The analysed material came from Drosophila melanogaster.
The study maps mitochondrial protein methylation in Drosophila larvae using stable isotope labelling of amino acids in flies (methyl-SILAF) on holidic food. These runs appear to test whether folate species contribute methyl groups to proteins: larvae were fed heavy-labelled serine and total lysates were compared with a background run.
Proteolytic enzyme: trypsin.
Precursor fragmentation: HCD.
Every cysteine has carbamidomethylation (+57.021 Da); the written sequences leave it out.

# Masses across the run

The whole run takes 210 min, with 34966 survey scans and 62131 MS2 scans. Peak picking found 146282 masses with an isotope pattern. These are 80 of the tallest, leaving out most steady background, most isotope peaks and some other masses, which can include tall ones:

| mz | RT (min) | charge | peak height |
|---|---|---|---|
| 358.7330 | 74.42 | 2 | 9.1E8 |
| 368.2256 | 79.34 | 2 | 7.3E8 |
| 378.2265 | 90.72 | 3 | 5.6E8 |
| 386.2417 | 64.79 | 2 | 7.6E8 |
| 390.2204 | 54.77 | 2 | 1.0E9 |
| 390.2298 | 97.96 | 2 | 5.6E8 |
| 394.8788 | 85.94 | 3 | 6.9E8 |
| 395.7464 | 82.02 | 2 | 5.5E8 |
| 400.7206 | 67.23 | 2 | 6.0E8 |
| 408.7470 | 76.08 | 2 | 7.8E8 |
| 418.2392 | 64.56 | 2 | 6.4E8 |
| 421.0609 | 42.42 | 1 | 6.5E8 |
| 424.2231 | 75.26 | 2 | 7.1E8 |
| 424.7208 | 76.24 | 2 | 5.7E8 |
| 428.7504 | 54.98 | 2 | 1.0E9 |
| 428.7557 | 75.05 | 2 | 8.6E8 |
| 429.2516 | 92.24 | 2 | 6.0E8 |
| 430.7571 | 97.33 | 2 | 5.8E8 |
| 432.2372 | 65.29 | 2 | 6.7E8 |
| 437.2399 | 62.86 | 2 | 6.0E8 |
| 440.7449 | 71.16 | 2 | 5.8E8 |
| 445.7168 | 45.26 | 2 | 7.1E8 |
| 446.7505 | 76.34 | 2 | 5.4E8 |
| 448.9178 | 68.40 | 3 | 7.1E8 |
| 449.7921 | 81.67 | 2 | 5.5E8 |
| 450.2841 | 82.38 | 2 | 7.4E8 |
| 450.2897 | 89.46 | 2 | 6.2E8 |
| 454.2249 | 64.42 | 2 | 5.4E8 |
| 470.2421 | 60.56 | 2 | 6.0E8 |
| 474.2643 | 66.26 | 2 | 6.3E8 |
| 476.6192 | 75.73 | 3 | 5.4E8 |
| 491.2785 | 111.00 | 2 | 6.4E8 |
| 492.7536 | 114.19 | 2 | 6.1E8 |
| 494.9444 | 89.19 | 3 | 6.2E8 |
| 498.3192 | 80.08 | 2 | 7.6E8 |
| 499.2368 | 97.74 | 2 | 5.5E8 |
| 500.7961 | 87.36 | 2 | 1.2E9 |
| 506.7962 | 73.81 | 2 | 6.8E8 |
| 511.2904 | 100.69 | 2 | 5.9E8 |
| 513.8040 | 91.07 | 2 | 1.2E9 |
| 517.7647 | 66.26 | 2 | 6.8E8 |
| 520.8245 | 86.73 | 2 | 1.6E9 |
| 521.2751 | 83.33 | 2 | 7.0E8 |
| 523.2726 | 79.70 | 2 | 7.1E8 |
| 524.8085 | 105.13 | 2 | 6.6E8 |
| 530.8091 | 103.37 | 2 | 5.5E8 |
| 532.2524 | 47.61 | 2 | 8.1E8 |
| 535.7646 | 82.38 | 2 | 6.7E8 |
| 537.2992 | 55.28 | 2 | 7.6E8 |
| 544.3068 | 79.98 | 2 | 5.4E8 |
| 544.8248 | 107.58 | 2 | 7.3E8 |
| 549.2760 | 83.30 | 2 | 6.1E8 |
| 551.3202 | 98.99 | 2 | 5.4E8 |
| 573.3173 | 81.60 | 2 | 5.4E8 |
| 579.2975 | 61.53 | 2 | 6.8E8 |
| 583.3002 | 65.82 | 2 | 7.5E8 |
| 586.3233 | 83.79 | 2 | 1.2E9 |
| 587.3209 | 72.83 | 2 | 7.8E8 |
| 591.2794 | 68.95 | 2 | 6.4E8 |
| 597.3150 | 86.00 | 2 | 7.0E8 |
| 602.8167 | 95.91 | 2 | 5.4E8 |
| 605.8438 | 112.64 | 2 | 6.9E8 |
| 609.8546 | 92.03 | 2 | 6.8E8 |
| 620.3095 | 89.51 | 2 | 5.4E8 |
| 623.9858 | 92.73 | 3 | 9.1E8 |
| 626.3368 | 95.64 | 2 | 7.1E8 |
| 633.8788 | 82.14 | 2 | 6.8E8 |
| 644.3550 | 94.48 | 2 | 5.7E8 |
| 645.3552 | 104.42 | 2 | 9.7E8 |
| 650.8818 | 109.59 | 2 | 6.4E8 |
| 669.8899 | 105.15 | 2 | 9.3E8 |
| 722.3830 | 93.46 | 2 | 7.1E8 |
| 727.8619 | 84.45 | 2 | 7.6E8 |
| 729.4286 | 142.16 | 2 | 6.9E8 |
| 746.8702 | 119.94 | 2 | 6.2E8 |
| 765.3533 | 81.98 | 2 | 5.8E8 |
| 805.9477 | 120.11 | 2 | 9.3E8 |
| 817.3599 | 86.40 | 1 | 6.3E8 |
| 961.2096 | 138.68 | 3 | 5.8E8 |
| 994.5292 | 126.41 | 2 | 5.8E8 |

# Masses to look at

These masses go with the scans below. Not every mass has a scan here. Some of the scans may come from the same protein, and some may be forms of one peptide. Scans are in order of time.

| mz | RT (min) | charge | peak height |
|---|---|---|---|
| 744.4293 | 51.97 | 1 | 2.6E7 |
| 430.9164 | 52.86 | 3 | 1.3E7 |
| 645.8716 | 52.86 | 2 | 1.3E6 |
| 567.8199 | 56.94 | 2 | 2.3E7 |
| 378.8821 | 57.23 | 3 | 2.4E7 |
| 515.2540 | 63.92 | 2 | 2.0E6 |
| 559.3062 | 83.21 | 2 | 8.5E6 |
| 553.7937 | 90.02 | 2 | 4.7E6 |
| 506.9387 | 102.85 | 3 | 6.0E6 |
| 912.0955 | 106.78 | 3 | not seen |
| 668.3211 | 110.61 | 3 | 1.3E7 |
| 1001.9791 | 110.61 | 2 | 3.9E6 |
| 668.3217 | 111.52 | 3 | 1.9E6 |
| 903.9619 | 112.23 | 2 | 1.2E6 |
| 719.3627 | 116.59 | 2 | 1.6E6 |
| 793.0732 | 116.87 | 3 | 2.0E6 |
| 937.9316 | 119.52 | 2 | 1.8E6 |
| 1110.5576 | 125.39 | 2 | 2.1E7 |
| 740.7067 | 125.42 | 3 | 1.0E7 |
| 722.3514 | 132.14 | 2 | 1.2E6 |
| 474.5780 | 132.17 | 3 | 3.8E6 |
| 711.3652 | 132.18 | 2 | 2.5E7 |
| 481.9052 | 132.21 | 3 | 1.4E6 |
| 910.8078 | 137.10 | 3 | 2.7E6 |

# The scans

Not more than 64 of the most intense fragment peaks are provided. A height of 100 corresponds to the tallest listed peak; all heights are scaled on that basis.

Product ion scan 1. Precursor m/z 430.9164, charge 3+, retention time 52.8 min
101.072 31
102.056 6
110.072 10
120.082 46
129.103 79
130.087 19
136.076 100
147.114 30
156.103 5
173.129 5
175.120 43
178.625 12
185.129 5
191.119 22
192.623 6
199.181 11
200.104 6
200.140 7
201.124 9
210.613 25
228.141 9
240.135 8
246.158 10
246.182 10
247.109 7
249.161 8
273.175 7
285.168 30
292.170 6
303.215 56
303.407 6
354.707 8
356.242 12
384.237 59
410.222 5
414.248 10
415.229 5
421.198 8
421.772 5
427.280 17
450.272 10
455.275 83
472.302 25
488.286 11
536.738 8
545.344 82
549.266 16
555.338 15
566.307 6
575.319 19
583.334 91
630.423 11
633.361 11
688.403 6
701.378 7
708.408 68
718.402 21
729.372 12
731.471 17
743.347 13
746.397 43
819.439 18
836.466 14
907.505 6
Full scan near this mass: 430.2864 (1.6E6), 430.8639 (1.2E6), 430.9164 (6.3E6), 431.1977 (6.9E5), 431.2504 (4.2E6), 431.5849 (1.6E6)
Top candidate: RQVAQYIEKR
Estimated confidence: confident, 99%
Labelled peaks:
| m/z | ion |
|---|---|
| 175.120 | y1 |
| 303.215 | y2 |
| 545.344 | y4 |
| 273.175 | y4++ |
| 708.408 | y5 |
| 354.707 | y5++ |
| 836.466 | y6 |
| 907.505 | y7 |
| 285.168 | b2 |
| 384.237 | b3 |
| 192.623 | b3++ |
| 455.275 | b4 |
| 228.141 | b4++ |
| 583.334 | b5 |
| 292.170 | b5++ |
| 746.397 | b6 |
| 414.248 | y3-H2O |
| 415.229 | y3-NH3 |
| 819.439 | y6-NH3 |
| 410.222 | y6-NH3++ |
| 566.307 | b5-NH3 |
| 729.372 | b6-NH3 |
| 356.242 | a3 |
| 427.280 | a4 |
| 555.338 | a5 |
| 718.402 | a6 |
| 200.104 | AQ internal |
| 101.072 | immonium Q |
| 102.056 | immonium E |
| 136.076 | immonium Y |

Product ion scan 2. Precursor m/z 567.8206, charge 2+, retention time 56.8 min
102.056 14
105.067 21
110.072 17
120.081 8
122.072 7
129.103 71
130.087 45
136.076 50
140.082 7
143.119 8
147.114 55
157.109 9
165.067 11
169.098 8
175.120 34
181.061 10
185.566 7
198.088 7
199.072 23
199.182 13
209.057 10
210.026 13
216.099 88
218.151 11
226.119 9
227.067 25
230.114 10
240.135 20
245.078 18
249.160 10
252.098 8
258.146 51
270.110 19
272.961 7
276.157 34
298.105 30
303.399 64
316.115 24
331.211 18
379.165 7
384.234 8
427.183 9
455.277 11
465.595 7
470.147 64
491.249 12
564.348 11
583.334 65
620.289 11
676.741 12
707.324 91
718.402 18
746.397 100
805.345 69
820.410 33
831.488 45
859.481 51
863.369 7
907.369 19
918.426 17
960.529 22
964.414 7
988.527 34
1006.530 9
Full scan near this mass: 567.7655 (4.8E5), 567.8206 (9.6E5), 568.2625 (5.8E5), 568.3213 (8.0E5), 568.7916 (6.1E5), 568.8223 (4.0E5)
Compared with scan 1, this peptide measures about 156.10 Da lighter. Shared peaks include that scan's b3, b4, b5 and b6. Shifted by that mass: scan 1's y2 to 147.114 (y1 here).
Top candidate: RQVAQYIEK
Estimated confidence: confident, 99%
Labelled peaks:
| m/z | ion |
|---|---|
| 147.114 | y1 |
| 276.157 | y2 |
| 384.234 | b3 |
| 455.277 | b4 |
| 583.334 | b5 |
| 746.397 | b6 |
| 859.481 | b7 |
| 988.527 | b8 |
| 129.103 | y1-H2O |
| 130.087 | y1-NH3 |
| 258.146 | y2-H2O |
| 960.529 | y8-H2O |
| 718.402 | a6 |
| 831.488 | a7 |
| 102.056 | immonium E |
| 136.076 | immonium Y |

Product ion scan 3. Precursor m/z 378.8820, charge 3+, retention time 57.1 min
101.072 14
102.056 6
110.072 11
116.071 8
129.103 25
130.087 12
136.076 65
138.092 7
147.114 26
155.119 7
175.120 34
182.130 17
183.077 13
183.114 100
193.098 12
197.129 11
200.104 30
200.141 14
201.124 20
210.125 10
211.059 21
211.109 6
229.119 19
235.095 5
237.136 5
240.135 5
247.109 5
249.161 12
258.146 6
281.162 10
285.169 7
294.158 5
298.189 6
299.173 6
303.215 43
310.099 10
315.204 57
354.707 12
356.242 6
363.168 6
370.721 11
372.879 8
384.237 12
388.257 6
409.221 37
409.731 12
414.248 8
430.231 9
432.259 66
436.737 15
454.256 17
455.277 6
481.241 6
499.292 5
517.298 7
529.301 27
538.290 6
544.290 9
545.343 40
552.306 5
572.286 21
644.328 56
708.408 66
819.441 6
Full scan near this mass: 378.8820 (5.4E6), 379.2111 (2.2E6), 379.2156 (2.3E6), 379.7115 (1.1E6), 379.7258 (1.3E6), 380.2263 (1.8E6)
Relative to scan 1, this peptide measures about 156.10 Da lighter. Shared peaks include scan 1's y1, y2, y4, y5 and y5++. Moved by the same mass: scan 1's b4 to 299.173 (b3 here).
Top candidate: QVAQYIEKR
Estimated confidence: confident, 99%
Labelled peaks:
| m/z | ion |
|---|---|
| 175.120 | y1 |
| 303.215 | y2 |
| 432.259 | y3 |
| 545.343 | y4 |
| 708.408 | y5 |
| 354.707 | y5++ |
| 454.256 | y7++ |
| 299.173 | b3 |
| 414.248 | y3-H2O |
| 819.441 | y6-NH3 |
| 409.731 | y6-H2O++ |
| 210.125 | b2-H2O |
| 211.109 | b2-NH3 |
| 281.162 | b3-H2O |
| 409.221 | b4-H2O |
| 572.286 | b5-H2O |
| 101.072 | a1 |
| 200.141 | a2 |
| 372.879 | prec-H2O+++ |
| 200.104 | AQ internal |
| 240.135 | EK-H2O internal |
| 258.146 | EK internal |
| 363.168 | AQY internal |
| 102.056 | immonium E |
| 136.076 | immonium Y |

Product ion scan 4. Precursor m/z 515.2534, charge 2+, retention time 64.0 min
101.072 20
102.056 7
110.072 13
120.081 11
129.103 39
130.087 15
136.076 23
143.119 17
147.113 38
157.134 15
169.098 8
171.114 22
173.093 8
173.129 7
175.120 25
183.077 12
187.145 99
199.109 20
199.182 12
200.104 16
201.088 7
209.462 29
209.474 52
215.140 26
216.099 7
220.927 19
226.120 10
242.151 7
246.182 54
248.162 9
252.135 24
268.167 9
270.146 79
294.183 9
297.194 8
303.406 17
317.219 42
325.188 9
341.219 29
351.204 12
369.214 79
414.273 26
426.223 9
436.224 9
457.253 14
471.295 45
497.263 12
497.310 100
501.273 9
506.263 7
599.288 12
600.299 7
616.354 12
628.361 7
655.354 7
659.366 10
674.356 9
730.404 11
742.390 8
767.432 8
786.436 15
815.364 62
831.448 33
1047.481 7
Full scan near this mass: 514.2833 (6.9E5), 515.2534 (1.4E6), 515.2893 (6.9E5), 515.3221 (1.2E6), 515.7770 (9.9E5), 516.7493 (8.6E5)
Top candidate: TISEYGMTK
Estimated confidence: confident, 99%
Labelled peaks:
| m/z | ion |
|---|---|
| 147.113 | y1 |
| 248.162 | y2 |
| 436.224 | y4 |
| 599.288 | y5 |
| 815.364 | y7 |
| 215.140 | b2 |
| 129.103 | y1-H2O |
| 130.087 | y1-NH3 |
| 187.145 | a2 |
| 102.056 | immonium E |
| 136.076 | immonium Y |

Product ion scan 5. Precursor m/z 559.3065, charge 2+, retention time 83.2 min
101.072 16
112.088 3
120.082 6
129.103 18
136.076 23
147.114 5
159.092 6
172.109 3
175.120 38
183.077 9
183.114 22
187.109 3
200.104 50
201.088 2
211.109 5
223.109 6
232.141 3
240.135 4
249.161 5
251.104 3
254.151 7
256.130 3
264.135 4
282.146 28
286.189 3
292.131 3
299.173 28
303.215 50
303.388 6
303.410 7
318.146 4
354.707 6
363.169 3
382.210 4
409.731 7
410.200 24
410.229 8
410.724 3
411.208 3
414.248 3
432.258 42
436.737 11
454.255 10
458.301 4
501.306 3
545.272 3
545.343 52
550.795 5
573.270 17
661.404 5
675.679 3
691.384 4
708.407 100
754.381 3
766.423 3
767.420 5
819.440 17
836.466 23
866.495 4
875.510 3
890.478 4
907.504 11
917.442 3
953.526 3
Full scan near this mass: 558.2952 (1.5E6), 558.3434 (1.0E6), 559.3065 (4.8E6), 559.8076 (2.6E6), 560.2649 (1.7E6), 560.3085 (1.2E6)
Against scan 3, this peptide measures about 17.03 Da lighter. Shared peaks include scan 3's y1, y2, y3, y4, y5, y5++ and y7++. Moved by the same mass: scan 3's b3 to 282.146.
Top candidate: [-17.0265]-QVAQYIEKR
Estimated confidence: confident, 99%
Labelled peaks:
| m/z | ion |
|---|---|
| 175.120 | y1 |
| 303.215 | y2 |
| 432.258 | y3 |
| 545.343 | y4 |
| 708.407 | y5 |
| 354.707 | y5++ |
| 836.466 | y6 |
| 907.504 | y7 |
| 454.255 | y7++ |
| 211.109 | b2 |
| 282.146 | b3 |
| 573.270 | b5 |
| 286.189 | y2-NH3 |
| 414.248 | y3-H2O |
| 691.384 | y5-NH3 |
| 819.440 | y6-NH3 |
| 409.731 | y6-H2O++ |
| 890.478 | y7-NH3 |
| 264.135 | b3-H2O |
| 183.114 | a2 |
| 254.151 | a3 |
| 545.272 | a5 |
| 550.795 | prec-NH3++ |
| 172.109 | AQ-CO internal |
| 200.104 | AQ internal |
| 292.131 | QY internal |
| 299.173 | VAQ internal |
| 363.169 | AQY internal |
| 101.072 | immonium Q |
| 112.088 | immonium R-NH3 |
| 136.076 | immonium Y |

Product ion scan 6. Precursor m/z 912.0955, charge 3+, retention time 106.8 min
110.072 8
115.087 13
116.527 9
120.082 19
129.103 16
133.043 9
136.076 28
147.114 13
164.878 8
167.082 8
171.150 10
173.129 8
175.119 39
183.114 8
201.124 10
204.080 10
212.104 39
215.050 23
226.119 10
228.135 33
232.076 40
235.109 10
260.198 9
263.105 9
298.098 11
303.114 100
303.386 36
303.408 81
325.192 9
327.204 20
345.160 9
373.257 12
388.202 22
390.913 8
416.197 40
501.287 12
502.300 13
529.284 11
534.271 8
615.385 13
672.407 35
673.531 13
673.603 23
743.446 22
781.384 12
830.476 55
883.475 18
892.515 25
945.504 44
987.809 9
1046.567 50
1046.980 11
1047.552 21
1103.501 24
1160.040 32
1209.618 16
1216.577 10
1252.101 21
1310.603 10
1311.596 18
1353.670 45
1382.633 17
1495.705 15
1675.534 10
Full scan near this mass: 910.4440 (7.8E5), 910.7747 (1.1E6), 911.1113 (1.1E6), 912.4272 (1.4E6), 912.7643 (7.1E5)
Top candidate: no reliable match

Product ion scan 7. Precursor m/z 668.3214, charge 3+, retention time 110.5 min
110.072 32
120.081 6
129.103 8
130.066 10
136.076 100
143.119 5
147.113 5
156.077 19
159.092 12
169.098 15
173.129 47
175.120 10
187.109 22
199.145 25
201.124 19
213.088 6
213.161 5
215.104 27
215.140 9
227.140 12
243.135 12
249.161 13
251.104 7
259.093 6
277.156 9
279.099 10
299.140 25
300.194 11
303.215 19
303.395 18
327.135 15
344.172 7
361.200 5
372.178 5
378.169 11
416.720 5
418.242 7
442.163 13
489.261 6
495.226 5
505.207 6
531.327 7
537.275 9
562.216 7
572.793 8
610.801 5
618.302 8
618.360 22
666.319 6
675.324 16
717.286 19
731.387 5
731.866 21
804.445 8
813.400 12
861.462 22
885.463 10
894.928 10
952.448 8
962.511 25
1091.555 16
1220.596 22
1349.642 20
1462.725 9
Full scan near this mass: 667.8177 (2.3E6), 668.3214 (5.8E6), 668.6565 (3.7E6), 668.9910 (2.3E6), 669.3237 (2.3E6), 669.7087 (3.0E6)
Top candidate: VDYYLEEETGWSLDRK
Estimated confidence: confident, 99%
Labelled peaks:
| m/z | ion |
|---|---|
| 147.113 | y1 |
| 303.215 | y2 |
| 418.242 | y3 |
| 531.327 | y4 |
| 618.360 | y5 |
| 804.445 | y6 |
| 861.462 | y7 |
| 962.511 | y8 |
| 1091.555 | y9 |
| 1220.596 | y10 |
| 610.801 | y10++ |
| 1349.642 | y11 |
| 675.324 | y11++ |
| 1462.725 | y12 |
| 731.866 | y12++ |
| 813.400 | y13++ |
| 894.928 | y14++ |
| 952.448 | y15++ |
| 215.104 | b2 |
| 378.169 | b3 |
| 129.103 | y1-H2O |
| 537.275 | y9-H2O++ |
| 666.319 | y11-H2O++ |
| 187.109 | a2 |
| 173.129 | SL-CO internal |
| 201.124 | SL internal |
| 215.140 | LE-CO internal |
| 243.135 | LE internal |
| 249.161 | YL-CO internal |
| 251.104 | DY-CO internal |
| 259.093 | EE internal |
| 277.156 | YL internal |
| 279.099 | DY internal |
| 299.140 | YY-CO internal |
| 327.135 | YY internal |
| 372.178 | LEE internal |
| 442.163 | DYY internal |
| 136.076 | immonium Y |
| 159.092 | immonium W |

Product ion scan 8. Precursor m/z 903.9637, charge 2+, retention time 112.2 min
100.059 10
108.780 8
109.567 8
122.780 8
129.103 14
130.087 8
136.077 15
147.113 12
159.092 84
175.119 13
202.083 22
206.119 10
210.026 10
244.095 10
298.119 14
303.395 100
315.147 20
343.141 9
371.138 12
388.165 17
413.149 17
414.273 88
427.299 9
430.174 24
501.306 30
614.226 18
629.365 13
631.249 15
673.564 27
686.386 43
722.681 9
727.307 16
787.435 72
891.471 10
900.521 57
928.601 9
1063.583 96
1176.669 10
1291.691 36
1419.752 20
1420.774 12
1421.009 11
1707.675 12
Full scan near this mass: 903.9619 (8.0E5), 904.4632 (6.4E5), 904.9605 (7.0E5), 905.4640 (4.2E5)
Top candidate: SNWQDIYLTGGASPGIK
Estimated confidence: confident, 99%
Labelled peaks:
| m/z | ion |
|---|---|
| 147.113 | y1 |
| 414.273 | y4 |
| 501.306 | y5 |
| 629.365 | y7 |
| 686.386 | y8 |
| 787.435 | y9 |
| 900.521 | y10 |
| 1063.583 | y11 |
| 1176.669 | y12 |
| 1291.691 | y13 |
| 1419.752 | y14 |
| 202.083 | b2 |
| 388.165 | b3 |
| 631.249 | b5 |
| 129.103 | y1-H2O |
| 130.087 | y1-NH3 |
| 371.138 | b3-NH3 |
| 614.226 | b5-NH3 |
| 727.307 | b6-NH3 |
| 244.095 | QD internal |
| 315.147 | WQ internal |
| 430.174 | WQD internal |
| 136.077 | immonium Y |
| 159.092 | immonium W |

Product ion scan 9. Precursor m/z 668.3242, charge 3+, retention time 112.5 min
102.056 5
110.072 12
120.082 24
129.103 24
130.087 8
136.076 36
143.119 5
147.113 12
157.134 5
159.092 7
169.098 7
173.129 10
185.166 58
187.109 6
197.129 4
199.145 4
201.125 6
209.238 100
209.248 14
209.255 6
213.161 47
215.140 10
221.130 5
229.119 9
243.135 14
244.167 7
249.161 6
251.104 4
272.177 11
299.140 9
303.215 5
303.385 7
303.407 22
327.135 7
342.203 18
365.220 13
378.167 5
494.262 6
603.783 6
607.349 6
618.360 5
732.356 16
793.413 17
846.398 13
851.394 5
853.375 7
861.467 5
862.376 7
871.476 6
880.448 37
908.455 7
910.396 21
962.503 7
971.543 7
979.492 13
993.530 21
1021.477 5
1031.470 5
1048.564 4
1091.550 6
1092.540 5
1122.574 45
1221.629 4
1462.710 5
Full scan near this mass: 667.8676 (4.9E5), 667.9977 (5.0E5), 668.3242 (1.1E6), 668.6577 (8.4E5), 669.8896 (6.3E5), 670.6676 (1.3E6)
Same precursor as scan 7, but 2 min later. The peaks in common include that scan's b3, y1, y2, y5, y7, y8, y9 and y12.
Top candidate: VDYYLEEETGWSLDRK
Estimated confidence: probable, 90%
Labelled peaks:
| m/z | ion |
|---|---|
| 147.113 | y1 |
| 303.215 | y2 |
| 618.360 | y5 |
| 861.467 | y7 |
| 962.503 | y8 |
| 1091.550 | y9 |
| 1462.710 | y12 |
| 378.167 | b3 |
| 129.103 | y1-H2O |
| 130.087 | y1-NH3 |
| 187.109 | a2 |
| 102.056 | immonium E |
| 136.076 | immonium Y |
| 159.092 | immonium W |

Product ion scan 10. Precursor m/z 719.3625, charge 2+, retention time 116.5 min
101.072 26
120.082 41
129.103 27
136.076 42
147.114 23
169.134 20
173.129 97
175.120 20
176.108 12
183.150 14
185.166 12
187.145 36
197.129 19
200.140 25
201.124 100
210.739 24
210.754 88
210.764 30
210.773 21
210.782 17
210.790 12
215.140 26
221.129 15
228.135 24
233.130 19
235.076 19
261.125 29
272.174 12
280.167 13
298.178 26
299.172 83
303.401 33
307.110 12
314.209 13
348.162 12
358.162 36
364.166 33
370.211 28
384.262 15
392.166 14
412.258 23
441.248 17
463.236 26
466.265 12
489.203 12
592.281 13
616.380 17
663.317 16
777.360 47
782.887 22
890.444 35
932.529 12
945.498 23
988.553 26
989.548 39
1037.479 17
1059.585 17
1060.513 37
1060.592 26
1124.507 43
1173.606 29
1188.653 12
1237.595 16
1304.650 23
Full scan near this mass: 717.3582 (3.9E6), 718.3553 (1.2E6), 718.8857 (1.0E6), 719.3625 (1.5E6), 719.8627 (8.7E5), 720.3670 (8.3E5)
Top candidate: SILSM[+15.9949]INAEVGCK
Estimated confidence: confident, 99%
Labelled peaks:
| m/z | ion |
|---|---|
| 147.114 | y1 |
| 364.166 | y3 |
| 463.236 | y4 |
| 592.281 | y5 |
| 663.317 | y6 |
| 777.360 | y7 |
| 890.444 | y8 |
| 1037.479 | y9 |
| 1124.507 | y10 |
| 1237.595 | y11 |
| 201.124 | b2 |
| 314.209 | b3 |
| 129.103 | y1-H2O |
| 1060.513 | y10-CH4SO |
| 1173.606 | y11-CH4SO |
| 173.129 | a2 |
| 299.172 | INA internal |
| 348.162 | LSM[+15.9949] internal |

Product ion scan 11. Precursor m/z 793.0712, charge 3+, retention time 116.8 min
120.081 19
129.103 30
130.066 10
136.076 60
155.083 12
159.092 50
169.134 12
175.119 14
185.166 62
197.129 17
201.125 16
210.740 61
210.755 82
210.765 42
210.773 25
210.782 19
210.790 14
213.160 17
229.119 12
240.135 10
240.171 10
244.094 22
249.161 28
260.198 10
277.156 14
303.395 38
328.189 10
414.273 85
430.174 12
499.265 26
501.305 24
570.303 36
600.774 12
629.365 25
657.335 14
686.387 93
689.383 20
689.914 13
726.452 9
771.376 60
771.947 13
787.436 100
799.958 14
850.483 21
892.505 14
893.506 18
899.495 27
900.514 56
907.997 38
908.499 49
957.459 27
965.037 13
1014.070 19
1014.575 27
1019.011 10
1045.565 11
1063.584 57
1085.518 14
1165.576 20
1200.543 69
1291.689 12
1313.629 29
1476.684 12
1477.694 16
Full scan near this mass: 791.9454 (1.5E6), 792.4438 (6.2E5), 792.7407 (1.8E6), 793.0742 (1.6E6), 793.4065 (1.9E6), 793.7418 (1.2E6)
Top candidate: RDGGIASNWQDIYLTGGASPGIK isolated at M+1
Estimated confidence: confident, 99%
Labelled peaks:
| m/z | ion |
|---|---|
| 260.198 | y2 |
| 414.273 | y4 |
| 501.305 | y5 |
| 629.365 | y7 |
| 686.387 | y8 |
| 787.436 | y9 |
| 900.514 | y10 |
| 1063.584 | y11 |
| 1291.689 | y13 |
| 499.265 | b5 |
| 570.303 | b6 |
| 657.335 | b7 |
| 771.376 | b8 |
| 957.459 | b9 |
| 1085.518 | b10 |
| 1200.543 | b11 |
| 600.774 | b11++ |
| 1313.629 | b12 |
| 1476.684 | b13 |
| 129.103 | y1-H2O |
| 1045.565 | y11-H2O |
| 155.083 | PG internal |
| 201.125 | DI-CO internal |
| 229.119 | DI internal |
| 244.094 | QD internal |
| 249.161 | IY-CO internal |
| 277.156 | IY internal |
| 430.174 | WQD internal |
| 136.076 | immonium Y |
| 159.092 | immonium W |
| 1477.694 | b13 M+1 |

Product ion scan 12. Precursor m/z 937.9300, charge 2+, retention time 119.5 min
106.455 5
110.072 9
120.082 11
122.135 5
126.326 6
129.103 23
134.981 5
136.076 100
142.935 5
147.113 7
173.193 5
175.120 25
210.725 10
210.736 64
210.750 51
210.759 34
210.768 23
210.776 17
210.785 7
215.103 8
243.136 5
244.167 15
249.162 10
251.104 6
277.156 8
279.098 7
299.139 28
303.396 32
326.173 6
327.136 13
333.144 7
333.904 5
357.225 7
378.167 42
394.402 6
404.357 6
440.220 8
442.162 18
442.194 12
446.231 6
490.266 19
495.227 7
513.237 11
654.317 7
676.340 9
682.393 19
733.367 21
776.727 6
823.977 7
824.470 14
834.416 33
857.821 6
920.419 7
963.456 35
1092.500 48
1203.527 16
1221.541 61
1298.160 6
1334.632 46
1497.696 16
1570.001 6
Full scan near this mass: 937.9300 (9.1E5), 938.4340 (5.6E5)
Relative to scan 7, the neutral mass is about 128.10 Da lighter. Recurring here: scan 7's b2 and b3. Shifted by that mass: that scan's y2 to 175.120 (y1 here), y5 to 490.266 (y4 here), y6 to 676.340 (y5 here), y7 to 733.367 (y6 here), y8 to 834.416 (y7 here).
Top candidate: VDYYLEEETGWSLDR
Estimated confidence: confident, 99%
Labelled peaks:
| m/z | ion |
|---|---|
| 175.120 | y1 |
| 490.266 | y4 |
| 676.340 | y5 |
| 733.367 | y6 |
| 834.416 | y7 |
| 963.456 | y8 |
| 1092.500 | y9 |
| 1221.541 | y10 |
| 1334.632 | y11 |
| 1497.696 | y12 |
| 215.103 | b2 |
| 378.167 | b3 |
| 654.317 | b5 |
| 1203.527 | y10-H2O |
| 243.136 | LE internal |
| 249.162 | YL-CO internal |
| 251.104 | DY-CO internal |
| 277.156 | YL internal |
| 279.098 | DY internal |
| 299.139 | YY-CO internal |
| 327.136 | YY internal |
| 440.220 | YYL internal |
| 442.162 | DYY internal |
| 136.076 | immonium Y |

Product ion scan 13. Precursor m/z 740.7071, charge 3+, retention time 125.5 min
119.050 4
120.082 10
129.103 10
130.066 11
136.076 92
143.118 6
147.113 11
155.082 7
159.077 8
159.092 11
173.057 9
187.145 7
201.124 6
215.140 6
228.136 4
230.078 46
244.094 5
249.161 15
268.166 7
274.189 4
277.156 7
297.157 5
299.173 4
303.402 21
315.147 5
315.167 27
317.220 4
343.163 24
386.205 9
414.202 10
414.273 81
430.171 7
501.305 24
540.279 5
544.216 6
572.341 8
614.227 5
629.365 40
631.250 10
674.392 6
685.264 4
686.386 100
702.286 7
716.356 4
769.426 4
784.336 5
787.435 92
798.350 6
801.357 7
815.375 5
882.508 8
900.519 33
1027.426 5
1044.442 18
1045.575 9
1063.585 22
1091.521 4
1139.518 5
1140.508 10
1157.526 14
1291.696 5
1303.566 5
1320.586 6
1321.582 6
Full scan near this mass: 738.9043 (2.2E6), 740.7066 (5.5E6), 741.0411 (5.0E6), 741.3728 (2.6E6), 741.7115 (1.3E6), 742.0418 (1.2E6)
Against scan 8, this peptide measures about 413.19 Da heavier. Recurring here: scan 8's y4, y5, y7, y8, y9, y10, y11 and y13. Shifted by that mass: scan 8's b3 to 801.357 (b8 here), b5 to 1044.442 (b10 here).
Top candidate: DGGIASNWQDIYLTGGASPGIK
Estimated confidence: confident, 99%
Labelled peaks:
| m/z | ion |
|---|---|
| 147.113 | y1 |
| 317.220 | y3 |
| 414.273 | y4 |
| 501.305 | y5 |
| 572.341 | y6 |
| 629.365 | y7 |
| 686.386 | y8 |
| 787.435 | y9 |
| 900.519 | y10 |
| 1063.585 | y11 |
| 1291.696 | y13 |
| 173.057 | b2 |
| 230.078 | b3 |
| 343.163 | b4 |
| 414.202 | b5 |
| 801.357 | b8 |
| 1044.442 | b10 |
| 1157.526 | b11 |
| 1320.586 | b12 |
| 129.103 | y1-H2O |
| 769.426 | y9-H2O |
| 882.508 | y10-H2O |
| 1045.575 | y11-H2O |
| 784.336 | b8-NH3 |
| 1027.426 | b10-NH3 |
| 1139.518 | b11-H2O |
| 1140.508 | b11-NH3 |
| 1303.566 | b12-NH3 |
| 315.167 | a4 |
| 386.205 | a5 |
| 155.082 | PG internal |
| 159.077 | AS internal |
| 187.145 | LT-CO internal |
| 215.140 | LT internal |
| 228.136 | GGI internal |
| 244.094 | QD internal |
| 249.161 | IY-CO internal |
| 268.166 | PGI internal |
| 277.156 | IY internal |
| 299.173 | GGIA internal |
| 315.147 | WQ internal |
| 430.171 | WQD internal |
| 544.216 | NWQD internal |
| 136.076 | immonium Y |
| 159.092 | immonium W |
| 1321.582 | b12 M+1 |

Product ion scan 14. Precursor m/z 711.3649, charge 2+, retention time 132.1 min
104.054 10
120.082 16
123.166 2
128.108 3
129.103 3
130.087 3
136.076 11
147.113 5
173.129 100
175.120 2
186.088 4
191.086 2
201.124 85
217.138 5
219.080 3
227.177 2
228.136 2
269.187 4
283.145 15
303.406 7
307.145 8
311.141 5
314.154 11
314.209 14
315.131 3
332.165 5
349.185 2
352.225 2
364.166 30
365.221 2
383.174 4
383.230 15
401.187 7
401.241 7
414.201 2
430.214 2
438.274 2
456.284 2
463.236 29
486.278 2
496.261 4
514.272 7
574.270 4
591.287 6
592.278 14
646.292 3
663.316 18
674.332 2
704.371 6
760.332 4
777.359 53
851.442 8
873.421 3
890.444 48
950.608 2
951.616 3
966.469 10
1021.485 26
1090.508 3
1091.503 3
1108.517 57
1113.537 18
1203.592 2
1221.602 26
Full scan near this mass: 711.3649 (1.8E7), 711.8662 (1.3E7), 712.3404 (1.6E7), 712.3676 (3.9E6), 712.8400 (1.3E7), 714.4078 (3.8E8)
Compared with scan 10, this peptide measures about 16.00 Da lighter. Shared peaks include that scan's b3, y1, y3, y4, y5, y6, y7 and y8. Shifted by that mass: that scan's y9 to 1021.485, y10 to 1108.517, y11 to 1221.602.
Top candidate: SILSMINAEVGCK
Estimated confidence: confident, 99%
Labelled peaks:
| m/z | ion |
|---|---|
| 147.113 | y1 |
| 307.145 | y2 |
| 364.166 | y3 |
| 463.236 | y4 |
| 592.278 | y5 |
| 663.316 | y6 |
| 332.165 | y6++ |
| 777.359 | y7 |
| 890.444 | y8 |
| 1021.485 | y9 |
| 1108.517 | y10 |
| 1221.602 | y11 |
| 201.124 | b2 |
| 314.209 | b3 |
| 401.241 | b4 |
| 129.103 | y1-H2O |
| 130.087 | y1-NH3 |
| 574.270 | y5-H2O |
| 646.292 | y6-NH3 |
| 760.332 | y7-NH3 |
| 873.421 | y8-NH3 |
| 1090.508 | y10-H2O |
| 1203.592 | y11-H2O |
| 383.230 | b4-H2O |
| 514.272 | b5-H2O |
| 173.129 | a2 |
| 186.088 | NA internal |
| 191.086 | SM-CO internal |
| 219.080 | SM internal |
| 227.177 | IL internal |
| 228.136 | IN internal |
| 315.131 | NAE internal |
| 414.201 | NAEV internal |
| 430.214 | MINA internal |
| 104.054 | immonium M |
| 1091.503 | y10-H2O M+1 |

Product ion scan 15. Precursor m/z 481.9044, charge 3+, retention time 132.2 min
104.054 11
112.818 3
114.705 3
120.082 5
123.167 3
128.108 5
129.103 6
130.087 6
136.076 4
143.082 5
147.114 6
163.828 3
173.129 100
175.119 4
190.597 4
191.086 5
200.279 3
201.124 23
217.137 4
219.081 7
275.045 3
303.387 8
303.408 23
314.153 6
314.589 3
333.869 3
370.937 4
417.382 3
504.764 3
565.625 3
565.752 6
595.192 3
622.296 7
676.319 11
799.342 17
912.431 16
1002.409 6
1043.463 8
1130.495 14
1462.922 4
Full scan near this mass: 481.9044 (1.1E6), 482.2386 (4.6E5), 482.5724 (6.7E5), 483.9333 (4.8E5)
Compared with scan 14, the neutral mass is about 21.98 Da heavier. The peaks in common include that scan's b2 and y1. Shifted by that mass: scan 14's y7 to 799.342, y8 to 912.431, y9 to 1043.463, y10 to 1130.495.
Top candidate: SILSMINAEVGCK with a sodium ion in place of a proton (+21.982 Da) (unlocalised)
Estimated confidence: probable, 90%
Labelled peaks:
| m/z | ion |
|---|---|
| 147.114 | y1 |
| 799.342 | y7 |
| 912.431 | y8 |
| 1043.463 | y9 |
| 1130.495 | y10 |
| 565.752 | y10++ |
| 622.296 | y11++ |
| 201.124 | b2 |
| 129.103 | y1-H2O |
| 130.087 | y1-NH3 |
| 173.129 | a2 |
| 191.086 | SM-CO internal |
| 219.081 | SM internal |
| 104.054 | immonium M |

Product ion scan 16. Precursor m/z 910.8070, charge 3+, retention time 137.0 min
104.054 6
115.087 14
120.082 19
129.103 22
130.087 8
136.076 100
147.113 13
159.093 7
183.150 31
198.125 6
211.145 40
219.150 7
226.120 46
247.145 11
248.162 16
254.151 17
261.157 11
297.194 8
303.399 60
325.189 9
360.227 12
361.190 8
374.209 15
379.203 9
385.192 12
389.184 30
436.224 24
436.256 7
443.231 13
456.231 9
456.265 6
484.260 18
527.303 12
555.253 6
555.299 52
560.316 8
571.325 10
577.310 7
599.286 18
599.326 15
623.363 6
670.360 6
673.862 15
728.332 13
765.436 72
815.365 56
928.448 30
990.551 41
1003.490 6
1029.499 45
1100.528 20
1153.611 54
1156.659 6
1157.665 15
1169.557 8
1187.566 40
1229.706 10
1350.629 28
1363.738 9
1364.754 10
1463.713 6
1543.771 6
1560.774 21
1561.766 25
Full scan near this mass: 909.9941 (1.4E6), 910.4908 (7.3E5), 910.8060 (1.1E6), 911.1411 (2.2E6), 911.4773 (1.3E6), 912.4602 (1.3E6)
Top candidate: APGVMVPIPQYP[+15.9949]LYSATISEYGMTK isolated at M+1
Estimated confidence: probable, 90%
Labelled peaks:
| m/z | ion |
|---|---|
| 147.113 | y1 |
| 248.162 | y2 |
| 379.203 | y3 |
| 436.224 | y4 |
| 599.286 | y5 |
| 728.332 | y6 |
| 815.365 | y7 |
| 928.448 | y8 |
| 1029.499 | y9 |
| 1100.528 | y10 |
| 1187.566 | y11 |
| 1350.629 | y12 |
| 1463.713 | y13 |
| 226.120 | b3 |
| 325.189 | b4 |
| 456.231 | b5 |
| 555.299 | b6 |
| 765.436 | b8 |
| 990.551 | b10 |
| 1153.611 | b11 |
| 129.103 | y1-H2O |
| 130.087 | y1-NH3 |
| 361.190 | y3-H2O |
| 1169.557 | y11-H2O |
| 198.125 | a3 |
| 297.194 | a4 |
| 527.303 | a6 |
| 183.150 | PI-CO internal |
| 211.145 | PI internal |
| 254.151 | PGV internal |
| 385.192 | PGVM internal |
| 389.184 | PQY internal |
| 436.256 | PIPQ internal |
| 484.260 | PGVMV internal |
| 599.326 | PIPQY internal |
| 104.054 | immonium M |
| 136.076 | immonium Y |

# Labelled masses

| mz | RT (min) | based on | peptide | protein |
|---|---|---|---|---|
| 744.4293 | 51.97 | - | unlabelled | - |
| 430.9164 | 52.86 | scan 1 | RQVAQYIEKR | Alat |
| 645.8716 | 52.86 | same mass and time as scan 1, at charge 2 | RQVAQYIEKR | Alat |
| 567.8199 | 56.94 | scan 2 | RQVAQYIEK | Alat |
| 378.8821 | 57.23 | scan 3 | QVAQYIEKR | Alat |
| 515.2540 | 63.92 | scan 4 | TISEYGMTK | Alat |
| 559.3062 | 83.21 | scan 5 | [-17.0265]-QVAQYIEKR | Alat |
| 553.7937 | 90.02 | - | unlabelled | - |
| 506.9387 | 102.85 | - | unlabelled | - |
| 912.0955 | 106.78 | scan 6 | unlabelled | - |
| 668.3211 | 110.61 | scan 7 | VDYYLEEETGWSLDRK | Alat |
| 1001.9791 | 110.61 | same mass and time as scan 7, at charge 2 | VDYYLEEETGWSLDRK | Alat |
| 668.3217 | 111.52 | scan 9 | VDYYLEEETGWSLDRK | Alat |
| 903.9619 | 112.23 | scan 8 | SNWQDIYLTGGASPGIK | Alat |
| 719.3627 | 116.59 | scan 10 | SILSM[+15.9949]INAEVGCK | Alat |
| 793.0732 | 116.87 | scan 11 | RDGGIASNWQDIYLTGGASPGIK isolated at M+1 | Alat |
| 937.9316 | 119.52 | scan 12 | VDYYLEEETGWSLDR | Alat |
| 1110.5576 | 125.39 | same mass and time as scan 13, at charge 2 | DGGIASNWQDIYLTGGASPGIK | Alat |
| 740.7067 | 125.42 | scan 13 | DGGIASNWQDIYLTGGASPGIK | Alat |
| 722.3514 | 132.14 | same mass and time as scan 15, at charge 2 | SILSMINAEVGCK, carrying a sodium ion in place of a proton (+21.982 Da) at an undetermined site | Alat |
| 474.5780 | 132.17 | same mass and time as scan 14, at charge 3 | SILSMINAEVGCK | Alat |
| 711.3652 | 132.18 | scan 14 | SILSMINAEVGCK | Alat |
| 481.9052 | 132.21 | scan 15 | SILSMINAEVGCK, carrying a sodium ion in place of a proton (+21.982 Da) at an undetermined site | Alat |
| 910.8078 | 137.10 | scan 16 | APGVMVPIPQYP[+15.9949]LYSATISEYGMTK isolated at M+1 | Alat |

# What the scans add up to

- Scans 1, 2, 3, 4, 5, 7, 8, 9, 10, 11, 12, 13, 14, 15 and 16: 11 peptides of alanine transaminase (Alat, Q9VYD9). These scans cover residues 214-299 of its 575 residues.